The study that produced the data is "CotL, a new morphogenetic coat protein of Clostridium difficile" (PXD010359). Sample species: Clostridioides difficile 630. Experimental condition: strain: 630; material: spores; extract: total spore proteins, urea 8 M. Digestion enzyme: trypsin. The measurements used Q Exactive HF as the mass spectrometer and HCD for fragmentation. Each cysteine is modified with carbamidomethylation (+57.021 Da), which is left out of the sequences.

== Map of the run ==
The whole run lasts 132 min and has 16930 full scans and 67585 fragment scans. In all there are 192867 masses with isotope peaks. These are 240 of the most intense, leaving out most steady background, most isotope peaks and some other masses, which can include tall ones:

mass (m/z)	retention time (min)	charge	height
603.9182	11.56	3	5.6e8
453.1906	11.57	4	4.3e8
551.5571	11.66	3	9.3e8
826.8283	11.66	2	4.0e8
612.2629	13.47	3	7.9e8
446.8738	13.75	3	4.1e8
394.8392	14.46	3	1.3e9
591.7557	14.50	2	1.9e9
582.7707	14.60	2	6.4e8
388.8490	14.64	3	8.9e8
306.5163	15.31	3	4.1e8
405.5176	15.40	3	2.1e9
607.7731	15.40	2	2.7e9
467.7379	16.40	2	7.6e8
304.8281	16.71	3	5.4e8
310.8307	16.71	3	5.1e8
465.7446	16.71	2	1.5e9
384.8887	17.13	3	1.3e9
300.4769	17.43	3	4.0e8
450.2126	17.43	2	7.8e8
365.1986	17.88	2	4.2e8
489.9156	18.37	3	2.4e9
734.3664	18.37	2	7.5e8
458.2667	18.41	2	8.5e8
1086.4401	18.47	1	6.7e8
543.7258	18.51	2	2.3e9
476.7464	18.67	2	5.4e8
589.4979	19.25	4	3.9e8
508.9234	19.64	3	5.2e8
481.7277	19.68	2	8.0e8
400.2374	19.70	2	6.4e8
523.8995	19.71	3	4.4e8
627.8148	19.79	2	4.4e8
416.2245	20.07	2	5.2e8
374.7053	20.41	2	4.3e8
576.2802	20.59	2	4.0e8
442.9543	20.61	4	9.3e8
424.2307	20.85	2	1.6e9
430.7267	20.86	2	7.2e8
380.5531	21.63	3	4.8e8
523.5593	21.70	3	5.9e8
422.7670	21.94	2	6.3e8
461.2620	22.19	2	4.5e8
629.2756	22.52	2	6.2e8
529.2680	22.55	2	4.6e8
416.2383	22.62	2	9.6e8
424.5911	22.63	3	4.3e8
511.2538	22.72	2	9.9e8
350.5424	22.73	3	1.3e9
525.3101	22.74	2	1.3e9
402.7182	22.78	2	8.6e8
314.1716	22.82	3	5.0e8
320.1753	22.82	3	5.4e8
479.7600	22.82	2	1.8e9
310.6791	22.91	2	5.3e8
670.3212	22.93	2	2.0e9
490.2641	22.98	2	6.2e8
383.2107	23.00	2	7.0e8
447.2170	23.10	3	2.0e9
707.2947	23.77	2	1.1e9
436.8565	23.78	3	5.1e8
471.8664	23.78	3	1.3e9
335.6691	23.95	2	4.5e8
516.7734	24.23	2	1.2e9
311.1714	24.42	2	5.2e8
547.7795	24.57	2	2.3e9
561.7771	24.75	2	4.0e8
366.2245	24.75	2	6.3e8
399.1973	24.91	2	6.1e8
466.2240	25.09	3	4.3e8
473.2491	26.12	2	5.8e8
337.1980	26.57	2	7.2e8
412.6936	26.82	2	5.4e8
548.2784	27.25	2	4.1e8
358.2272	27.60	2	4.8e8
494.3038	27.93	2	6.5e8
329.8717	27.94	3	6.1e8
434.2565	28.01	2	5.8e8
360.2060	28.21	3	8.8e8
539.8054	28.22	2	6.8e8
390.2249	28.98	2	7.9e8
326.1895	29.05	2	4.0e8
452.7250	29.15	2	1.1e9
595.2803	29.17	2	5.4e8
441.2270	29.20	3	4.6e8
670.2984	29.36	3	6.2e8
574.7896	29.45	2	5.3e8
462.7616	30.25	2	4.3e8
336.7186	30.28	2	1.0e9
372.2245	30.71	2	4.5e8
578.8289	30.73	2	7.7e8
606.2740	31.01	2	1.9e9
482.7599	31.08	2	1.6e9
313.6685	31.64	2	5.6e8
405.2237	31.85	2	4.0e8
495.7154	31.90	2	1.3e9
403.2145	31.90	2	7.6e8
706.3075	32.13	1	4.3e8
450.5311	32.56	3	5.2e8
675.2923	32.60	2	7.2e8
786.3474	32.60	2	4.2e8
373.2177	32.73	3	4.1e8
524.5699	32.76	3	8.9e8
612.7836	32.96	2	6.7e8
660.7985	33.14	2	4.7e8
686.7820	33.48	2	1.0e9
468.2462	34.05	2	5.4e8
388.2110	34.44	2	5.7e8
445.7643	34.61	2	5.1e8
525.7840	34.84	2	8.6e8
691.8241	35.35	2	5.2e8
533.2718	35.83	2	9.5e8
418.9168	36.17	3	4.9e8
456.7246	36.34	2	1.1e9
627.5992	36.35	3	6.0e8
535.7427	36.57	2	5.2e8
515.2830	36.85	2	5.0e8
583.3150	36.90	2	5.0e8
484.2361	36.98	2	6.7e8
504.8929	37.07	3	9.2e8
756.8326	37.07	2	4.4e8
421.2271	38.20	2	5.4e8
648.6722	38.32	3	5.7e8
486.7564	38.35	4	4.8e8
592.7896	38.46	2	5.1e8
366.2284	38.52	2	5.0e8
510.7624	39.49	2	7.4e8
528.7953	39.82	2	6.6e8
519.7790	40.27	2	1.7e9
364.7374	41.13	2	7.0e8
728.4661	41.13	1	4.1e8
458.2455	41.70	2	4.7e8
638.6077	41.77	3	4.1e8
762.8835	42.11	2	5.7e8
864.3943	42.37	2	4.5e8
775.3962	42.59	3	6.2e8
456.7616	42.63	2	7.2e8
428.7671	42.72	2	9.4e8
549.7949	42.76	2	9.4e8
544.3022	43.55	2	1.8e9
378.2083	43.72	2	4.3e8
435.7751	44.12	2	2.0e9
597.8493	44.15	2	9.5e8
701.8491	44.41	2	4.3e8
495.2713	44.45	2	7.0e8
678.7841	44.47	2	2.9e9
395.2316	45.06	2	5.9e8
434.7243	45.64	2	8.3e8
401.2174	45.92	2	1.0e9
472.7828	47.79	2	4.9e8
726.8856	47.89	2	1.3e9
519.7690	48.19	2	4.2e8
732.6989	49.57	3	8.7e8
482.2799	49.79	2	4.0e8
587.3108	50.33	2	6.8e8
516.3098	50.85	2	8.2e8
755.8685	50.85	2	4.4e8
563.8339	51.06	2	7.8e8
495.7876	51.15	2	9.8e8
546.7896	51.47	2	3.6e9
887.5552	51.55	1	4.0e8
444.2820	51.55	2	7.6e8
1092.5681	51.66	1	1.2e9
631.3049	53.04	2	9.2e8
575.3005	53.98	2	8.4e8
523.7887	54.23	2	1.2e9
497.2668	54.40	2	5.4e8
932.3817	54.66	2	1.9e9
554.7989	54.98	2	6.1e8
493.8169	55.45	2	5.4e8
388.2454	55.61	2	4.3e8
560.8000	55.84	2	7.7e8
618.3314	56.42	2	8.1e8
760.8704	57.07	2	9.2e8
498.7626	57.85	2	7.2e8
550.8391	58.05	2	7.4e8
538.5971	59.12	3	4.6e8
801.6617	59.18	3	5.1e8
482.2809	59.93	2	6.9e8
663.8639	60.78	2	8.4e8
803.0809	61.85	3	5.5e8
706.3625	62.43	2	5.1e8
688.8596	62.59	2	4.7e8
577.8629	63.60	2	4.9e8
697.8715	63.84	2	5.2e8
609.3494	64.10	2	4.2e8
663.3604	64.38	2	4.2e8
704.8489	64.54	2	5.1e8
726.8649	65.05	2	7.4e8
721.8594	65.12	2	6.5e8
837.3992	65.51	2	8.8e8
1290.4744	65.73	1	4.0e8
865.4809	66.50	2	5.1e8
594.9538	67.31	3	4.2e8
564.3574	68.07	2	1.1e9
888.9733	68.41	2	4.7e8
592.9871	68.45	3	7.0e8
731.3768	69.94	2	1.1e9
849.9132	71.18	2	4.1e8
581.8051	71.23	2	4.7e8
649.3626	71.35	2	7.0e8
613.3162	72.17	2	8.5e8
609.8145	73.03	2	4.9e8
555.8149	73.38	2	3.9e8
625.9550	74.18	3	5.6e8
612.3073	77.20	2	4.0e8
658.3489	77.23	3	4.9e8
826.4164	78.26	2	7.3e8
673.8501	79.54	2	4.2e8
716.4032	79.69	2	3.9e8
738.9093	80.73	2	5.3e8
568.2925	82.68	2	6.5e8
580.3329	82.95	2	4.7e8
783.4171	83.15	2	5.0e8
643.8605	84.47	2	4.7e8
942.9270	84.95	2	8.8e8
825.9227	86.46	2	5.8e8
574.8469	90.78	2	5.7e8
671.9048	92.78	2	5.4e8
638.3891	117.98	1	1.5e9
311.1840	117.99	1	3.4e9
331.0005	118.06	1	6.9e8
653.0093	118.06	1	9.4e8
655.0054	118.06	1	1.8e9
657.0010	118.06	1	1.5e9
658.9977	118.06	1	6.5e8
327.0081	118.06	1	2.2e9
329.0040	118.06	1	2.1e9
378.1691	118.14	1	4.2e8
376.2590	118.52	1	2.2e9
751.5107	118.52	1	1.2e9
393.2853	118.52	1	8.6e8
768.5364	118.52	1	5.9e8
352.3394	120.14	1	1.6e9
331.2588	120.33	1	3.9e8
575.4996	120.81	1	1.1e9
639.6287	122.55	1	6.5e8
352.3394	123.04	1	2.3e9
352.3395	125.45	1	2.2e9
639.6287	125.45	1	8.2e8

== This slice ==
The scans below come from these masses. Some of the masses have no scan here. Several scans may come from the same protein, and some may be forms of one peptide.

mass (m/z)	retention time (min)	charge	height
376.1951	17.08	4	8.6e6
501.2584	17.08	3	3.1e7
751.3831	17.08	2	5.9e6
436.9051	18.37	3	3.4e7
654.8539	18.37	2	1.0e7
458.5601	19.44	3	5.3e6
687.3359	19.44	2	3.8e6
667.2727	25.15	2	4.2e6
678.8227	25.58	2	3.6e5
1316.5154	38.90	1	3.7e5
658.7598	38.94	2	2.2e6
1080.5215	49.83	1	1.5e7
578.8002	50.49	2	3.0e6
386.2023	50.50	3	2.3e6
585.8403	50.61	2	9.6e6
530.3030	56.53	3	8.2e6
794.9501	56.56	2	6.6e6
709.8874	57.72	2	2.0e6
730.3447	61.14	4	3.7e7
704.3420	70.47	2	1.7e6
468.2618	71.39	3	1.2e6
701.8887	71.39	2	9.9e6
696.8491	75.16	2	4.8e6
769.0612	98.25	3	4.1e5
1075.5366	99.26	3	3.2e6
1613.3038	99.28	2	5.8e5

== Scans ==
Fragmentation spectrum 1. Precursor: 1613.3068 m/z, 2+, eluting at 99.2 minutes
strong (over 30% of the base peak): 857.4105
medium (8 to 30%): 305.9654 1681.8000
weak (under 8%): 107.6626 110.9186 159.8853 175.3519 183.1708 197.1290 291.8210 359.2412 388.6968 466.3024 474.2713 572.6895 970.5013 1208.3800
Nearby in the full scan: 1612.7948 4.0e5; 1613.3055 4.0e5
Candidates:
- LGIPVVGIVDTNCDPEQLDFAIPGNDDAIR via the M+2 peak (prob. 60%)
Protein: Small ribosomal subunit protein uS2 (rpsB, Q185S8), if the peptide is right
Peak labels:
359.2412	y3 +AIR
474.2713	y4 +D
857.4105	y8
970.5013	y9 +I
197.1290	int(PV)
466.3024	int(PVVGI)

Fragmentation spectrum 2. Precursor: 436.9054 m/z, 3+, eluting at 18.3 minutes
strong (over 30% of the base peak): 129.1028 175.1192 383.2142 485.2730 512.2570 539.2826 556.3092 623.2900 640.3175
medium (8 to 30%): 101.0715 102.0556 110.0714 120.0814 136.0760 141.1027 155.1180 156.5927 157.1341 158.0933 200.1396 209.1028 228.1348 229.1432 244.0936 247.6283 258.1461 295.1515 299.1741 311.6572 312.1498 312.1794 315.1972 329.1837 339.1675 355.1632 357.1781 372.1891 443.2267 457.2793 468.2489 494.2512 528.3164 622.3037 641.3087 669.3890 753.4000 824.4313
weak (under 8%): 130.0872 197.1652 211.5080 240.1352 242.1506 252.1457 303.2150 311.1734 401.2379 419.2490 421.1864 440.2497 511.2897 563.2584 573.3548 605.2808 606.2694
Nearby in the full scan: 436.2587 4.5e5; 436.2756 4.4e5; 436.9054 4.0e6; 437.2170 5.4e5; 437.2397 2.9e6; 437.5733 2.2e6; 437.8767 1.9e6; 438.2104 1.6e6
Candidates:
- KENIAIQEAHR (prob. 99%)
Protein: Small ribosomal subunit protein uS2 (rpsB, Q185S8)
Peak labels:
175.1192	y1 +R
312.1794	y2 +H
156.5927	y2^2
383.2142	y3 +A
512.2570	y4 +E
640.3175	y5 +Q
753.4000	y6 +I
824.4313	y7 +A
258.1461	b2 +KE
372.1891	b3 +N
485.2730	b4 +I
556.3092	b5 +A
669.3890	b6 +I
158.0933	y1-17
295.1515	y2-17
494.2512	y4-18
247.6283	y4-18^2
622.3037	y5-18
623.2900	y5-17
311.6572	y5-18^2
312.1498	y5-17^2
240.1352	b2-18
355.1632	b3-17
468.2489	b4-17
539.2826	b5-17
457.2793	a4
528.3164	a5
200.1396	int(NI-28)
209.1028	int(AH)
228.1348	int(NI)
242.1506	int(IQ)
244.0936	int(EN)
299.1741	int(NIA)
339.1675	int(ENI-18)
357.1781	int(ENI)
101.0715	imm(Q)
102.0556	imm(E)
110.0714	imm(H)

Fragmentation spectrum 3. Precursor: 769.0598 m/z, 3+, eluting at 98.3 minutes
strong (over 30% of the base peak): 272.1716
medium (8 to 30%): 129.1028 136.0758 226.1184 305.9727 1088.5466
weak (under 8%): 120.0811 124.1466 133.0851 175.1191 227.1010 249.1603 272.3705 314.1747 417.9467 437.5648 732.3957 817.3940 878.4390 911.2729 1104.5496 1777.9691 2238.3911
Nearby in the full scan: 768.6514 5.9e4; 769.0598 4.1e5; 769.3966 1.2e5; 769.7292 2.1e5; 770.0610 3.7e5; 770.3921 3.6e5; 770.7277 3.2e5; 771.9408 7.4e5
Candidates:
- YLGGIKDMPELPGAMFVVDPR (prob. 90%)
Protein: Small ribosomal subunit protein uS2 (rpsB, Q185S8)
Peak labels:
175.1191	y1 +R
272.1716	y2 +P
732.3957	y6
1088.5466	y10
878.4390	b8
1104.5496	b10 +PE
249.1603	a2
226.1184	int(PGA)
227.1010	int(PE)
120.0811	imm(F)
136.0758	imm(Y)

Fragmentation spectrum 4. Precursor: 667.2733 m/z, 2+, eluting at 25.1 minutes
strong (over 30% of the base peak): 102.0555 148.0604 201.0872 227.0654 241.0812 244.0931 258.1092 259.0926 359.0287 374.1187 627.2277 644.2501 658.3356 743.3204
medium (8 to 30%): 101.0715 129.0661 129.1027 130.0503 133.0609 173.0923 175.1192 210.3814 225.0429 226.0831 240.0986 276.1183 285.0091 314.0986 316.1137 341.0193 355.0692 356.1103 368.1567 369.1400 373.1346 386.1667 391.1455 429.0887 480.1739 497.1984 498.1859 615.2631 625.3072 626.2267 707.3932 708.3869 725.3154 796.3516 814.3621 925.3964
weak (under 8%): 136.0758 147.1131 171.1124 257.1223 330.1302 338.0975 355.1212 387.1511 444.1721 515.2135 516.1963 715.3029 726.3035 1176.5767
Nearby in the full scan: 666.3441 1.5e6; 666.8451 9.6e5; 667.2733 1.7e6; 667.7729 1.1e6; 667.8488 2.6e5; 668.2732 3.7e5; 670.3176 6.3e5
Candidates:
- QGAEEEVAEDQE (prob. 99%)
Protein: Small ribosomal subunit protein uS2 (rpsB, Q185S8)
Peak labels:
148.0604	y1 +E
276.1183	y2 +Q
391.1455	y3 +D
257.1223	b3 +QGA
386.1667	b4 +E
515.2135	b5 +E
644.2501	b6 +E
743.3204	b7 +V
814.3621	b8 +A
130.0503	y1-18
258.1092	y2-18
259.0926	y2-17
373.1346	y3-18
374.1187	y3-17
240.0986	b3-17
368.1567	b4-18
369.1400	b4-17
497.1984	b5-18
498.1859	b5-17
627.2277	b6-17
725.3154	b7-18
796.3516	b8-18
925.3964	b9-18
101.0715	a1
129.0661	int(GA)
171.1124	int(VA)
173.0923	int(AE-28)
201.0872	int(AE)
244.0931	int(DQ)
316.1137	int(AED)
330.1302	int(AEE)
387.1511	int(GAEE)
444.1721	int(AEDQ)
102.0555	imm(E)

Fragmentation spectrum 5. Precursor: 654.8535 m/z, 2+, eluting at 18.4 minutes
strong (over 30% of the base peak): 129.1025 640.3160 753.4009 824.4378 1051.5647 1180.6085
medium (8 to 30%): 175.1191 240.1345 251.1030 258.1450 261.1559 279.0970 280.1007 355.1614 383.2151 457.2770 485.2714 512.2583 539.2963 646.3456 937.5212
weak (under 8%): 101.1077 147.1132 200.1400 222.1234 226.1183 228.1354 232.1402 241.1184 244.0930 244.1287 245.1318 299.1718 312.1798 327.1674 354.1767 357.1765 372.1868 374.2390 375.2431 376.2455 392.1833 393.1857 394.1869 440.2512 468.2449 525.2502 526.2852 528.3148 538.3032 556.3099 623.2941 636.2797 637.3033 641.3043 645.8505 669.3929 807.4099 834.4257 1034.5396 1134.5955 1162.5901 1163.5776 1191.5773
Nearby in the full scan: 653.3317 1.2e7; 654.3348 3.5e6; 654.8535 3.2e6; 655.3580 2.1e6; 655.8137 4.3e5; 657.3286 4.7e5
The same neutral mass as scan 2, at another charge and at about the same time. Shared peaks include that scan's b6, y1, y2, y3, y4, y5, y6 and y7.
Candidates:
- KENIAIQEAHR (prob. 99%)
Protein: Small ribosomal subunit protein uS2 (rpsB, Q185S8)
Peak labels:
175.1191	y1 +R
312.1798	y2 +H
383.2151	y3 +A
512.2583	y4 +E
640.3160	y5 +Q
753.4009	y6 +I
824.4378	y7 +A
937.5212	y8 +I
1051.5647	y9 +N
526.2852	y9^2
1180.6085	y10 +E
258.1450	b2 +KE
372.1868	b3 +N
485.2714	b4 +I
556.3099	b5 +A
669.3929	b6 +I
1134.5955	b10
623.2941	y5-17
807.4099	y7-17
1034.5396	y9-17
1162.5901	y10-18
1163.5776	y10-17
240.1345	b2-18
241.1184	b2-17
354.1767	b3-18
355.1614	b3-17
468.2449	b4-17
538.3032	b5-18
101.1077	a1
457.2770	a4
528.3148	a5
645.8505	precursor-18^2
646.3456	precursor-17^2
200.1400	int(NI-28)
228.1354	int(NI)
244.0930	int(EN)
299.1718	int(NIA)
357.1765	int(ENI)

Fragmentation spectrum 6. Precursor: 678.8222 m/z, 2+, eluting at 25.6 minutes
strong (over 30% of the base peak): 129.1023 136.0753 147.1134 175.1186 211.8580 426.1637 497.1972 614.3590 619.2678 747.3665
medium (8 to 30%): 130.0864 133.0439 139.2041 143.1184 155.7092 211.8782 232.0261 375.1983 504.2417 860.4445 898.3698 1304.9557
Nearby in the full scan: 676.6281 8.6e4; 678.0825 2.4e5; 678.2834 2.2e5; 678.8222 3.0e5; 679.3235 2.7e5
Candidates:
- [Gln->pyro-Glu]-QAQDAIKDEAER (prob. 99%)
Protein: Small ribosomal subunit protein uS2 (rpsB, Q185S8)
Peak labels:
175.1186	y1 +R
375.1983	y3 +AE
504.2417	y4 +E
619.2678	y5 +D
747.3665	y6 +K
860.4445	y7 +I
426.1637	b4
497.1972	b5 +A

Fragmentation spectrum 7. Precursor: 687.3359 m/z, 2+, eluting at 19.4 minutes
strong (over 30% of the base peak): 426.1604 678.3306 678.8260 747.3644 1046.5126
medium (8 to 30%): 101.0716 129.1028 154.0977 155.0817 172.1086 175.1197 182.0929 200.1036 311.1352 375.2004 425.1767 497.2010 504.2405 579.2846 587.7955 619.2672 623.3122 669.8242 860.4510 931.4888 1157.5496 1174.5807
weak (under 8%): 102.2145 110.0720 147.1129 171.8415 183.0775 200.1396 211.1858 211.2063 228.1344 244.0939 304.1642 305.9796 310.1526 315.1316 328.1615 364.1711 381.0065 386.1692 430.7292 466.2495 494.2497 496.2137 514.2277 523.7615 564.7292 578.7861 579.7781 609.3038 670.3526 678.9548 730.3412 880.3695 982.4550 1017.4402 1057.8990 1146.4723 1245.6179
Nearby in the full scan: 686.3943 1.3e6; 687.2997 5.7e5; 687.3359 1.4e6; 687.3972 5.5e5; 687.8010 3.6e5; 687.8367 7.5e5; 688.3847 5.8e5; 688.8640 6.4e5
Against scan 6, the neutral mass is about 17.03 Da heavier. Recurring here: scan 6's y1, y3, y4, y5, y6 and y7. Shifted by that mass: scan 6's b5 to 514.2277.
Candidates:
- QAQDAIKDEAER (prob. 99%)
Protein: Small ribosomal subunit protein uS2 (rpsB, Q185S8)
Peak labels:
175.1197	y1 +R
304.1642	y2 +E
375.2004	y3 +A
504.2405	y4 +E
619.2672	y5 +D
747.3644	y6 +K
860.4510	y7 +I
430.7292	y7^2
931.4888	y8 +A
466.2495	y8^2
1046.5126	y9 +D
523.7615	y9^2
1174.5807	y10 +Q
587.7955	y10^2
1245.6179	y11 +A
623.3122	y11^2
200.1036	b2 +QA
328.1615	b3 +Q
514.2277	b5 +DA
730.3412	y6-17
1157.5496	y10-17
578.7861	y10-18^2
579.2846	y10-17^2
182.0929	b2-18
183.0775	b2-17
310.1526	b3-18
311.1352	b3-17
425.1767	b4-18
426.1604	b4-17
496.2137	b5-18
497.2010	b5-17
609.3038	b6-18
982.4550	b9-17
101.0716	a1
172.1086	a2
678.3306	precursor-18^2
678.8260	precursor-17^2
244.0939	int(QD)
315.1316	int(AQD)
386.1692	int(AQDA)

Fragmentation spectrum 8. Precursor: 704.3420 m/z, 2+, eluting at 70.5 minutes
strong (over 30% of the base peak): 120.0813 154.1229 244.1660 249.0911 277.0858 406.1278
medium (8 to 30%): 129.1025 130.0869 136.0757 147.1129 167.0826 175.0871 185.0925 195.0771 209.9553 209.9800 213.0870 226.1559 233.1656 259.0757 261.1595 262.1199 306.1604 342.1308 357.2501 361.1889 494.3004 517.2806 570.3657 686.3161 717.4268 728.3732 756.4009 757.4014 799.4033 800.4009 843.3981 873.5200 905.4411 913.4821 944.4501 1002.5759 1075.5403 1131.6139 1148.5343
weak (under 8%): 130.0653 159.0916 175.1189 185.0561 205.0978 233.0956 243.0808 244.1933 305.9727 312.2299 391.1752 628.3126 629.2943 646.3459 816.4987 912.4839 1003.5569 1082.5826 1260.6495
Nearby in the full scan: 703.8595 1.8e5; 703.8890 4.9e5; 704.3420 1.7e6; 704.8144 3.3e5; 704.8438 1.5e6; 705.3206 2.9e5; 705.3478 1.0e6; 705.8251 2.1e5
Candidates:
- M[Oxidation]EEEGVFNVLPK (prob. 99%)
Protein: Small ribosomal subunit protein uS2 (rpsB, Q185S8)
Peak labels:
147.1129	y1 +K
244.1660	y2 +P
357.2501	y3 +L
570.3657	y5 +NV
717.4268	y6 +F
816.4987	y7 +V
873.5200	y8 +G
1131.6139	y10 +EE
1260.6495	y11 +E
277.0858	b2 +M[Oxidation]E
406.1278	b3 +E
129.1025	y1-18
130.0869	y1-17
226.1559	y2-18
213.0870	b2-64
259.0757	b2-18
342.1308	b3-64
249.0911	a2
262.1199	int(FN)
361.1889	int(VFN)
120.0813	imm(F)
Apparently also in the isolation window: EMGFTDGSVYFR (2+, m/z 704.81): y1 175.1189, y6 728.3732, y7 843.3981, y8 944.4501, y10 1148.5343

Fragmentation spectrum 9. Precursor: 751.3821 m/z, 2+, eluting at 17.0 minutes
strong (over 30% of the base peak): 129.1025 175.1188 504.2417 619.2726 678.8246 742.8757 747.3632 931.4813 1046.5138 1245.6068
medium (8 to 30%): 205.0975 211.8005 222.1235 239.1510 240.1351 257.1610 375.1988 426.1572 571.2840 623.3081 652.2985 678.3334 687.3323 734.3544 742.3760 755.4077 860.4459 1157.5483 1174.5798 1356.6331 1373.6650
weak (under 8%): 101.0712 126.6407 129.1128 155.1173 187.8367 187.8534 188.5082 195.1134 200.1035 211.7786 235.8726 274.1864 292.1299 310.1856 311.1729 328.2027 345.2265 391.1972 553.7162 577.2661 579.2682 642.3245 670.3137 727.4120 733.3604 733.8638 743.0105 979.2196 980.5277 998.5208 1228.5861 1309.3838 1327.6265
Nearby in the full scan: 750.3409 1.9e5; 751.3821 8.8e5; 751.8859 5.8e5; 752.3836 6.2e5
Against scan 7, this peptide measures about 128.09 Da heavier. The peaks in common include that scan's y5, y6, y7, y8, y9, y10, y11 and y11^2. Shifted by that mass: that scan's b2 to 328.2027 (b3 here), b5 to 642.3245 (b6 here).
Candidates:
- KQAQDAIKDEAER (prob. 99%)
Protein: Small ribosomal subunit protein uS2 (rpsB, Q185S8)
Peak labels:
175.1188	y1 +R
375.1988	y3 +AE
504.2417	y4 +E
619.2726	y5 +D
747.3632	y6 +K
860.4459	y7 +I
931.4813	y8 +A
1046.5138	y9 +D
1174.5798	y10 +Q
1245.6068	y11 +A
623.3081	y11^2
1373.6650	y12 +Q
687.3323	y12^2
257.1610	b2 +KQ
328.2027	b3 +A
571.2840	b5 +QD
642.3245	b6 +A
755.4077	b7 +I
998.5208	b9 +KD
1157.5483	y10-17
579.2682	y10-17^2
1228.5861	y11-17
1356.6331	y12-17
678.3334	y12-18^2
678.8246	y12-17^2
239.1510	b2-18
240.1351	b2-17
310.1856	b3-18
311.1729	b3-17
980.5277	b9-18
727.4120	a7
742.3760	precursor-18^2
742.8757	precursor-17^2
200.1035	int(QA)
101.0712	imm(Q)
129.1128	imm(R)

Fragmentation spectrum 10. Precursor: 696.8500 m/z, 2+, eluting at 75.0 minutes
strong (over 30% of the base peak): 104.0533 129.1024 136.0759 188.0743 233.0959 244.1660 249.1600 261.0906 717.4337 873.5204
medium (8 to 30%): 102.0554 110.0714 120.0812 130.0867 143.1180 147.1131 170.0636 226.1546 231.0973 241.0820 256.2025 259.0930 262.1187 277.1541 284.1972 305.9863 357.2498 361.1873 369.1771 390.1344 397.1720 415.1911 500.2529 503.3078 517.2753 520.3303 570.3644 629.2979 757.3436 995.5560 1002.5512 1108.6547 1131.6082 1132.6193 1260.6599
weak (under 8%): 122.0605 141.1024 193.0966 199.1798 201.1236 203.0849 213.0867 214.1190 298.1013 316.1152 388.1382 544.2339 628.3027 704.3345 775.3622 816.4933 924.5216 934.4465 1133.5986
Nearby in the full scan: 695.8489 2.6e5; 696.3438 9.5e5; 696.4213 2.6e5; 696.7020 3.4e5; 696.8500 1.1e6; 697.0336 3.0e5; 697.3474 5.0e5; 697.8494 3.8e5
Candidates:
- MEEEGVFNVLPK via the M+1 peak (prob. 99%)
Protein: Small ribosomal subunit protein uS2 (rpsB, Q185S8)
Peak labels:
147.1131	y1 +K
244.1660	y2 +P
357.2498	y3 +L
570.3644	y5 +NV
717.4337	y6 +F
816.4933	y7 +V
873.5204	y8 +G
1131.6082	y10 +EE
1260.6599	y11 +E
261.0906	b2 +ME
390.1344	b3 +E
129.1024	y1-18
130.0867	y1-17
226.1546	y2-18
233.0959	a2
214.1190	int(NV)
231.0973	int(EE-28)
241.0820	int(EE-18)
259.0930	int(EE)
262.1187	int(FN)
298.1013	int(EEG-18)
316.1152	int(EEG)
361.1873	int(VFN)
388.1382	int(EEE)
102.0554	imm(E)
104.0533	imm(M)
120.0812	imm(F)
1132.6193	y10 isotope

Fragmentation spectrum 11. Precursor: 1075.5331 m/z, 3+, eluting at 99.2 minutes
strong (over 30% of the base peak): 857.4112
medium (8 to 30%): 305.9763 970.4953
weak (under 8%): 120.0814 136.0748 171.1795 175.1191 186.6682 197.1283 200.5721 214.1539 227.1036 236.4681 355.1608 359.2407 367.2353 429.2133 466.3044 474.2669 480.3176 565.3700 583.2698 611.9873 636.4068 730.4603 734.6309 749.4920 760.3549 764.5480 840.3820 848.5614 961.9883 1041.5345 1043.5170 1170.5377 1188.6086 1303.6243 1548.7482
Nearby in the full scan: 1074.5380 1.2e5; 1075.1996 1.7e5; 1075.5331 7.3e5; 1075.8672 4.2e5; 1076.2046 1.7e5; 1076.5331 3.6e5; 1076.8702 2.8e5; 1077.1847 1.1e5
Candidates:
- LGIPVVGIVDTNCDPEQLDFAIPGNDDAIR via the M+1 peak (prob. 50%)
- LGIPVVGIVDTN[Deamidated]CDPEQLDFAIPGNDDAIR (prob. 30%)
- LGIPVVGIVDTNCDPEQ[Deamidated]LDFAIPGNDDAIR (prob. 10%)
The extra dalton could be deamidation or an isotope peak.
Protein: Small ribosomal subunit protein uS2 (rpsB, Q185S8)
Peak labels for the leading candidate:
175.1191	y1 +R
359.2407	y3 +AI
474.2669	y4 +D
760.3549	y7 +GND
857.4112	y8 +P
429.2133	y8^2
970.4953	y9 +I
1041.5345	y10 +A
1188.6086	y11 +F
1303.6243	y12 +D
480.3176	b5
636.4068	b7 +VG
749.4920	b8 +I
848.5614	b9 +V
840.3820	y8-17
197.1283	int(PV)
227.1036	int(PE)
355.1608	int(PEQ)
367.2353	int(GIPV)
466.3044	int(PVVGI)
565.3700	int(PVVGIV)
583.2698	int(PEQLD)
120.0814	imm(F)

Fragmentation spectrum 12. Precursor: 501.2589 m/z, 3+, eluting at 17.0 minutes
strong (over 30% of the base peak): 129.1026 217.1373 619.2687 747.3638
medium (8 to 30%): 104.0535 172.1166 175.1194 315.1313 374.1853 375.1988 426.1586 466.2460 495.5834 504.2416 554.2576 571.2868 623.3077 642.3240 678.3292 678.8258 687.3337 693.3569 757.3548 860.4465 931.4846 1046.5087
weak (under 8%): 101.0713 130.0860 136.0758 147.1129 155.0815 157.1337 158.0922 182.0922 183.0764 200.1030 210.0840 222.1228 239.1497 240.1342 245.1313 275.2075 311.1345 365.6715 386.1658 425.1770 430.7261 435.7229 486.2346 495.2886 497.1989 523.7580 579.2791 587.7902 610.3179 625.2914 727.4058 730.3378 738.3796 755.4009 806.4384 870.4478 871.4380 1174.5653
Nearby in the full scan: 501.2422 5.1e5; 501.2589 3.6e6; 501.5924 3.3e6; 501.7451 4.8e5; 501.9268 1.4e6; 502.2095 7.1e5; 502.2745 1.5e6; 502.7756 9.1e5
Same neutral mass as scan 9, in a different charge state and at about the same time. Recurring here: scan 9's y5, y6, y7, y8, y9, y10, y11^2 and y12^2.
Candidates:
- KQAQDAIKDEAER (prob. 99%)
Protein: Small ribosomal subunit protein uS2 (rpsB, Q185S8)
Peak labels:
175.1194	y1 +R
375.1988	y3 +AE
504.2416	y4 +E
619.2687	y5 +D
747.3638	y6 +K
374.1853	y6^2
860.4465	y7 +I
430.7261	y7^2
931.4846	y8 +A
466.2460	y8^2
1046.5087	y9 +D
523.7580	y9^2
1174.5653	y10 +Q
587.7902	y10^2
623.3077	y11^2 +A
687.3337	y12^2 +Q
571.2868	b5
642.3240	b6 +A
755.4009	b7 +I
158.0922	y1-17
486.2346	y4-18
730.3378	y6-17
365.6715	y6-17^2
579.2791	y10-17^2
678.3292	y12-18^2
678.8258	y12-17^2
239.1497	b2-18
240.1342	b2-17
554.2576	b5-17
625.2914	b6-17
738.3796	b7-17
727.4058	a7
495.5834	precursor-17^3
200.1030	int(QA)
315.1313	int(AQD)
386.1658	int(AQDA)
101.0713	imm(Q)

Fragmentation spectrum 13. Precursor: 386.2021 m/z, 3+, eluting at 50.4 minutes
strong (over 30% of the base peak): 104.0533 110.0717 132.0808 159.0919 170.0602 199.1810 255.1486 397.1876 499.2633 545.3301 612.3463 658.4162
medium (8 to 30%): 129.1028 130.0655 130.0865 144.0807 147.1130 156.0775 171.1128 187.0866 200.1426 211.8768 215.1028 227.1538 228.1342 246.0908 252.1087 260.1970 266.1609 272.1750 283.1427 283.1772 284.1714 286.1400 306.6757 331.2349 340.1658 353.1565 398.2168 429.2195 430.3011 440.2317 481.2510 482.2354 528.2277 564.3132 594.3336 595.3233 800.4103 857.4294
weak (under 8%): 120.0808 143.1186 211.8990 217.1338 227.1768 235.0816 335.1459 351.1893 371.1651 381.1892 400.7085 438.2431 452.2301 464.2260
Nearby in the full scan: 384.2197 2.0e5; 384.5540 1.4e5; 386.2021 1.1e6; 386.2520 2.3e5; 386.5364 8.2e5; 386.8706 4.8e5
Candidates:
- WLGGMLTNHK (prob. 99%)
Protein: Small ribosomal subunit protein uS2 (rpsB, Q185S8)
Peak labels:
147.1130	y1 +K
284.1714	y2 +H
398.2168	y3 +N
499.2633	y4 +T
612.3463	y5 +L
306.6757	y5^2
800.4103	y7 +GM
400.7085	y7^2
857.4294	y8 +G
429.2195	y8^2
129.1028	y1-18
130.0865	y1-17
266.1609	y2-18
381.1892	y3-17
481.2510	y4-18
482.2354	y4-17
594.3336	y5-18
595.3233	y5-17
272.1750	a2
143.1186	int(LG-28)
171.1128	int(LG)
228.1342	int(LGG)
246.0908	int(GGM)
252.1087	int(NH)
335.1459	int(TNH-18)
353.1565	int(TNH)
104.0533	imm(M)
110.0717	imm(H)
159.0919	imm(W)

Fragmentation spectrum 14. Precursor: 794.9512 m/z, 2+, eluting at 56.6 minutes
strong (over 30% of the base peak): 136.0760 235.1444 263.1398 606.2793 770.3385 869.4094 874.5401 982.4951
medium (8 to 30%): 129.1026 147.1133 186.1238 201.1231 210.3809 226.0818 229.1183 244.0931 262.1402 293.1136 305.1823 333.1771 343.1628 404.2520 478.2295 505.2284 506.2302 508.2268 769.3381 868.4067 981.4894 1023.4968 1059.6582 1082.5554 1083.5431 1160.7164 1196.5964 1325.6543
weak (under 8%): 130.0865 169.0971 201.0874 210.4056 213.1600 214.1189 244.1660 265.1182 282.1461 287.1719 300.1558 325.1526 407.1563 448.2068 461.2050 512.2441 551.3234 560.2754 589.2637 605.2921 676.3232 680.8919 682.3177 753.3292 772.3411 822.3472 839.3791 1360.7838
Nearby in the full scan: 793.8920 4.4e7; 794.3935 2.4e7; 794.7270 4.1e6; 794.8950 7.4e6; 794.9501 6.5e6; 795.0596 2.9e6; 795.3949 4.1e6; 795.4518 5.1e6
Candidates:
- EVAETGKPILFVGTK (prob. 99%)
Protein: Small ribosomal subunit protein uS2 (rpsB, Q185S8)
Peak labels:
147.1133	y1 +K
305.1823	y3 +GT
404.2520	y4 +V
551.3234	y5 +F
874.5401	y8 +PIL
1059.6582	y10 +GK
1360.7838	y13 +AET
680.8919	y13^2
229.1183	b2 +EV
300.1558	b3 +A
129.1026	y1-18
130.0865	y1-17
287.1719	y3-18
282.1461	b3-18
201.1231	a2
Apparently also in the isolation window: VYENVIVYTGDADK (2+, m/z 793.39): y2 262.1402, b2 263.1398, y3 333.1771, y4 448.2068, y5 505.2284, b5 605.2921, y7 769.3381, y8 868.4067, y9 981.4894

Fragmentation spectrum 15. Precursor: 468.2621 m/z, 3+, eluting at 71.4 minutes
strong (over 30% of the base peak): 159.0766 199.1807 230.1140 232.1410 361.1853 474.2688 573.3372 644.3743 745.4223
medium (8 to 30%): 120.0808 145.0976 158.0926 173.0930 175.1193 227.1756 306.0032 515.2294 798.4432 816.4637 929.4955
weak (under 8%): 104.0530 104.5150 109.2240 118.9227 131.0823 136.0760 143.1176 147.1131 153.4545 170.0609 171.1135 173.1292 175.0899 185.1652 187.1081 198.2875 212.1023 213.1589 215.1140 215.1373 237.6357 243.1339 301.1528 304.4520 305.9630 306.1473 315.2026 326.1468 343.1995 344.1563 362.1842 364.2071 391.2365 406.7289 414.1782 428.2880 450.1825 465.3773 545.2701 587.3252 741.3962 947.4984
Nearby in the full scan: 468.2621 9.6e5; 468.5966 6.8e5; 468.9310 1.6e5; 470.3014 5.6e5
Candidates:
- LITGAMATAVIEGR (prob. 99%)
Protein: Small ribosomal subunit protein uS2 (rpsB, Q185S8)
Peak labels:
175.1193	y1 +R
232.1410	y2 +G
361.1853	y3 +E
474.2688	y4 +I
237.6357	y4^2
573.3372	y5 +V
644.3743	y6 +A
745.4223	y7 +T
816.4637	y8 +A
947.4984	y9 +M
227.1756	b2 +LI
587.3252	b6
158.0926	y1-17
215.1140	y2-17
344.1563	y3-17
364.2071	y7-18^2
798.4432	y8-18
741.3962	b8-18
199.1807	a2
131.0823	int(TG-28)
143.1176	int(AV-28)
145.0976	int(AT-28)
159.0766	int(TG)
171.1135	int(AV)
173.0930	int(AT)
185.1652	int(VI-28)
212.1023	int(TGA-18)
213.1589	int(VI)
230.1140	int(TGA)
243.1339	int(IE)
343.1995	int(ITGA)
104.0530	imm(M)

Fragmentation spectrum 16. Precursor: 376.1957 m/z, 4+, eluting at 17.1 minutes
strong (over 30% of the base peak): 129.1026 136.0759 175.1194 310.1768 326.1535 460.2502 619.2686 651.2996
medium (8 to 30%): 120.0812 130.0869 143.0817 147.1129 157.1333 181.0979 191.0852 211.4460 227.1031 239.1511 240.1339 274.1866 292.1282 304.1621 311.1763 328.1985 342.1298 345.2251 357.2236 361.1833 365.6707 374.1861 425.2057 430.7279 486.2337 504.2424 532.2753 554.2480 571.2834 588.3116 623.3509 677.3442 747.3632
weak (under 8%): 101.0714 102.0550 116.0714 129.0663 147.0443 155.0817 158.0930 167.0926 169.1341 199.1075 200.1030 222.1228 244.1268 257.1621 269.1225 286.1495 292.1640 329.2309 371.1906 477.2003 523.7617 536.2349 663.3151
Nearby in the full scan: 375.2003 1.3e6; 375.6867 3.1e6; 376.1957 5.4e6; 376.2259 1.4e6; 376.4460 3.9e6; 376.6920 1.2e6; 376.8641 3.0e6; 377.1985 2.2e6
The same neutral mass as scan 12, at another charge and at about the same time. Recurring here: scan 12's b5, y1, y4, y5, y6, y6^2, y7^2 and y9^2.
Candidates:
- KQAQDAIKDEAER (prob. 99%)
Protein: Small ribosomal subunit protein uS2 (rpsB, Q185S8)
Peak labels:
175.1194	y1 +R
304.1621	y2 +E
504.2424	y4 +EA
619.2686	y5 +D
747.3632	y6 +K
374.1861	y6^2
430.7279	y7^2 +I
523.7617	y9^2 +DA
257.1621	b2 +KQ
328.1985	b3 +A
571.2834	b5 +QD
286.1495	b5^2
158.0930	y1-17
486.2337	y4-18
365.6707	y6-17^2
239.1511	b2-18
240.1339	b2-17
101.0714	imm(Q)
102.0550	imm(E)

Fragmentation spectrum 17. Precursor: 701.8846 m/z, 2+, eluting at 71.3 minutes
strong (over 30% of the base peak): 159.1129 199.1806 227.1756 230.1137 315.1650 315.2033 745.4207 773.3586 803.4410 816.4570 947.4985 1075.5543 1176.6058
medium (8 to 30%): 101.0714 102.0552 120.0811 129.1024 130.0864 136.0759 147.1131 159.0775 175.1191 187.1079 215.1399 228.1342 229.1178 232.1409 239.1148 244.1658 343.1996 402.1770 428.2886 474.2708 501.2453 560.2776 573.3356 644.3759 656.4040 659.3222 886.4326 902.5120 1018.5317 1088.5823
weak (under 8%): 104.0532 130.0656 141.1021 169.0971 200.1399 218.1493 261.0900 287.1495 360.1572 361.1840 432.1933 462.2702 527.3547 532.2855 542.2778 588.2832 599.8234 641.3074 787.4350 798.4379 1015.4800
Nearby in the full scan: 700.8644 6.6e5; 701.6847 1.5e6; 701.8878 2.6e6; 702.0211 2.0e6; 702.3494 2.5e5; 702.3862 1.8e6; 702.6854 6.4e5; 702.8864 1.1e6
The same neutral mass as scan 15, at another charge and at about the same time. Recurring here: that scan's y2, y3, y4, y5, y6, y7, y8 and y9.
Candidates:
- LITGAMATAVIEGR (prob. 90%)
Protein: Small ribosomal subunit protein uS2 (rpsB, Q185S8)
Peak labels:
175.1191	y1 +R
232.1409	y2 +G
361.1840	y3 +E
474.2708	y4 +I
573.3356	y5 +V
644.3759	y6 +A
745.4207	y7 +T
816.4570	y8 +A
947.4985	y9 +M
1018.5317	y10 +A
1075.5543	y11 +G
1176.6058	y12 +T
227.1756	b2 +LI
199.1806	a2
159.0775	int(TG)
215.1399	int(IT)
230.1137	int(TGA)
343.1996	int(ITGA)
102.0552	imm(E)
104.0532	imm(M)
Apparently also in the isolation window: THYVSANLEEATMEVLPAK (3+, m/z 701.69): y1 147.1131, y2 218.1493, b2 239.1148, y3 315.2033, b3 402.1770, y4 428.2886, b4 501.2453, y5 527.3547, b7 773.3586, y7 787.4350, b9 1015.4800

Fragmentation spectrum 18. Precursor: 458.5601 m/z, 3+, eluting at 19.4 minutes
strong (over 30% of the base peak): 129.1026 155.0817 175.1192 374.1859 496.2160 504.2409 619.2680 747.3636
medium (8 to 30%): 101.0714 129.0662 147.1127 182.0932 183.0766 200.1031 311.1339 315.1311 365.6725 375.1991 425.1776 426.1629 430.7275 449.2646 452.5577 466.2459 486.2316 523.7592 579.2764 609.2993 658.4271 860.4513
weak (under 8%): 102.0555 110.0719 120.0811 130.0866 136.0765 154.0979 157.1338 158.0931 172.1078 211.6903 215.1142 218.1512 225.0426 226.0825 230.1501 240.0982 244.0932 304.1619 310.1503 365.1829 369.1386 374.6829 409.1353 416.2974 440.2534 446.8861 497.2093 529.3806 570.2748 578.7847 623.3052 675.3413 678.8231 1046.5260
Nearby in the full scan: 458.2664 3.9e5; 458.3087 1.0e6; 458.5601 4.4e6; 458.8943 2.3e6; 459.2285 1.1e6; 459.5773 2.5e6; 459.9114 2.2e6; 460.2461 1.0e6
The same neutral mass as scan 7, at another charge and at about the same time. Recurring here: that scan's y4, y5, y6, y7, y7^2, y8^2, y9^2 and y11^2.
Candidates:
- QAQDAIKDEAER (prob. 99%)
Protein: Small ribosomal subunit protein uS2 (rpsB, Q185S8)
Peak labels:
175.1192	y1 +R
304.1619	y2 +E
375.1991	y3 +A
504.2409	y4 +E
619.2680	y5 +D
747.3636	y6 +K
374.1859	y6^2
860.4513	y7 +I
430.7275	y7^2
466.2459	y8^2 +A
523.7592	y9^2 +D
623.3052	y11^2 +AQ
200.1031	b2 +QA
158.0931	y1-17
486.2316	y4-18
365.1829	y6-18^2
365.6725	y6-17^2
578.7847	y10-18^2
579.2764	y10-17^2
182.0932	b2-18
183.0766	b2-17
310.1503	b3-18
311.1339	b3-17
425.1776	b4-18
426.1629	b4-17
496.2160	b5-18
609.2993	b6-18
101.0714	a1
172.1078	a2
452.5577	precursor-18^3
244.0932	int(QD)
315.1311	int(AQD)
102.0555	imm(E)

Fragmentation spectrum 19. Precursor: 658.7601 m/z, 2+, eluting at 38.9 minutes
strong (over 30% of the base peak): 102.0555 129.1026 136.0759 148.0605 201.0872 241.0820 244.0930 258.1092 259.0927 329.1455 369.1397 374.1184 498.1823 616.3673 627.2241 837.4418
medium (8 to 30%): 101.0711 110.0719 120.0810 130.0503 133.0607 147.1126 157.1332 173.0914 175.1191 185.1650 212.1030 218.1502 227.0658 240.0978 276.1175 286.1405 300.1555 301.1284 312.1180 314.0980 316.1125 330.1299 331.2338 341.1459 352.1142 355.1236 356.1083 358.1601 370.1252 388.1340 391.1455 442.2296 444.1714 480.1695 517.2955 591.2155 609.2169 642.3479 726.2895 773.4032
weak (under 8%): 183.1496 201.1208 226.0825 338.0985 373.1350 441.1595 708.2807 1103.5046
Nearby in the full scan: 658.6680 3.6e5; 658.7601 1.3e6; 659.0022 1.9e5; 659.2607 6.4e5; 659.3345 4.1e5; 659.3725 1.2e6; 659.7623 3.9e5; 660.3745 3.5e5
Compared with scan 4, this peptide measures about 17.03 Da lighter. Recurring here: scan 4's y1, y2 and y3. Moved by the same mass: scan 4's b3 to 240.0978, b4 to 369.1397, b5 to 498.1823, b6 to 627.2241, b7 to 726.2895.
Candidates:
- [Gln->pyro-Glu]-QGAEEEVAEDQE (prob. 99%)
Protein: Small ribosomal subunit protein uS2 (rpsB, Q185S8)
Peak labels:
148.0605	y1 +E
276.1175	y2 +Q
391.1455	y3 +D
240.0978	b3 +[Gln->pyro-Glu]-QGA
369.1397	b4 +E
498.1823	b5 +E
627.2241	b6 +E
726.2895	b7 +V
130.0503	y1-18
258.1092	y2-18
259.0927	y2-17
373.1350	y3-18
374.1184	y3-17
352.1142	b4-17
480.1695	b5-18
609.2169	b6-18
708.2807	b7-18
212.1030	a3
341.1459	a4
300.1555	int(EVA)
312.1180	int(AEE-18)
316.1125	int(AED)
330.1299	int(AEE)
358.1601	int(EEV)
370.1252	int(EEE-18)
388.1340	int(EEE)
444.1714	int(AEDQ)
101.0711	imm(Q)
102.0555	imm(E)

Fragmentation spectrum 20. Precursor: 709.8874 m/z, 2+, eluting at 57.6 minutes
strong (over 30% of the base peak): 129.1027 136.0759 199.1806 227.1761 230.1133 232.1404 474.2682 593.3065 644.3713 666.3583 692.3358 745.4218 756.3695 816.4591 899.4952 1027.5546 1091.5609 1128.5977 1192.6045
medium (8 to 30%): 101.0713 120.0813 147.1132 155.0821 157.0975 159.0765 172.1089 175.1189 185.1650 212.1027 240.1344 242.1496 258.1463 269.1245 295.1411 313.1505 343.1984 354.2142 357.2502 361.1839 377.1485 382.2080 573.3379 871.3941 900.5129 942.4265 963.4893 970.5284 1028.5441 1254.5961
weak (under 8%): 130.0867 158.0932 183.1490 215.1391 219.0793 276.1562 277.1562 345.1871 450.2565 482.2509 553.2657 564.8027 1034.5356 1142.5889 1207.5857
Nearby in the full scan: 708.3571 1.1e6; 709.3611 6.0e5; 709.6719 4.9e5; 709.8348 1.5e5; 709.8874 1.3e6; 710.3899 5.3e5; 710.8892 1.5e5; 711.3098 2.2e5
Compared with scan 15, this peptide measures about 16.00 Da heavier. Shared peaks include scan 15's y1, y2, y3, y4, y5, y6, y7 and y8. Shifted by that mass: scan 15's y9 to 963.4893.
Candidates:
- LITGAM[Oxidation]ATAVIEGR (prob. 99%)
Protein: Small ribosomal subunit protein uS2 (rpsB, Q185S8)
Peak labels:
175.1189	y1 +R
232.1404	y2 +G
361.1839	y3 +E
474.2682	y4 +I
573.3379	y5 +V
644.3713	y6 +A
745.4218	y7 +T
816.4591	y8 +A
963.4893	y9 +M[Oxidation]
482.2509	y9^2
1034.5356	y10 +A
1091.5609	y11 +G
1192.6045	y12 +T
227.1761	b2 +LI
158.0932	y1-17
899.4952	y9-64
970.5284	y10-64
1027.5546	y11-64
1128.5977	y12-64
199.1806	a2
159.0765	int(TG)
212.1027	int(TGA-18)
215.1391	int(IT)
219.0793	int(AM[Oxidation])
230.1133	int(TGA)
343.1984	int(ITGA)
377.1485	int(TGAM[Oxidation])

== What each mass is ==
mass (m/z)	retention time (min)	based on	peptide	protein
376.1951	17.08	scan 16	KQAQDAIKDEAER	rpsB
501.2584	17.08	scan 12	KQAQDAIKDEAER	rpsB
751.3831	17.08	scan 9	KQAQDAIKDEAER	rpsB
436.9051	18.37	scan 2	KENIAIQEAHR	rpsB
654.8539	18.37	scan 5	KENIAIQEAHR	rpsB
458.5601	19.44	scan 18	QAQDAIKDEAER	rpsB
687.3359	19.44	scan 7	QAQDAIKDEAER	rpsB
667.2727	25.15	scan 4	QGAEEEVAEDQE	rpsB
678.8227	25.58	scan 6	[Gln->pyro-Glu]-QAQDAIKDEAER	rpsB
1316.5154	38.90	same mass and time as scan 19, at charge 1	[Gln->pyro-Glu]-QGAEEEVAEDQE	rpsB
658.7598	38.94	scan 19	[Gln->pyro-Glu]-QGAEEEVAEDQE	rpsB
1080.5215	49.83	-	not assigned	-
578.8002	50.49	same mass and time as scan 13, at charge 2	WLGGMLTNHK	rpsB
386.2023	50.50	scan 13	WLGGMLTNHK	rpsB
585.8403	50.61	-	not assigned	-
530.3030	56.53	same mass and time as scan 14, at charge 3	EVAETGKPILFVGTK	rpsB
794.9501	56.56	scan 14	EVAETGKPILFVGTK	rpsB
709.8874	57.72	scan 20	LITGAM[Oxidation]ATAVIEGR	rpsB
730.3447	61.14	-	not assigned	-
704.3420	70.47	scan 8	M[Oxidation]EEEGVFNVLPK	rpsB
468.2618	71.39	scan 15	LITGAMATAVIEGR	rpsB
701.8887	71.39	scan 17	LITGAMATAVIEGR	rpsB
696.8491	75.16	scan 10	MEEEGVFNVLPK via the M+1 peak	rpsB
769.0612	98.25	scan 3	YLGGIKDMPELPGAMFVVDPR	rpsB
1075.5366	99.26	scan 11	LGIPVVGIVDTNCDPEQLDFAIPGNDDAIR via the M+1 peak (uncertain)	rpsB
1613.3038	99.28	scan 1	LGIPVVGIVDTNCDPEQLDFAIPGNDDAIR via the M+2 peak (uncertain)	rpsB, if the peptide is right

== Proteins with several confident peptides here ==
- Scans 2, 3, 4, 5, 6, 7, 8, 9, 10, 11, 12, 13, 14, 15, 16, 17, 18, 19 and 20: 10 peptides of Small ribosomal subunit protein uS2 (rpsB, Q185S8). These scans cover residues 59-86, 96-105, 120-131, 147-208 and 212-237 of its 237 residues. Scan 1 may belong here too.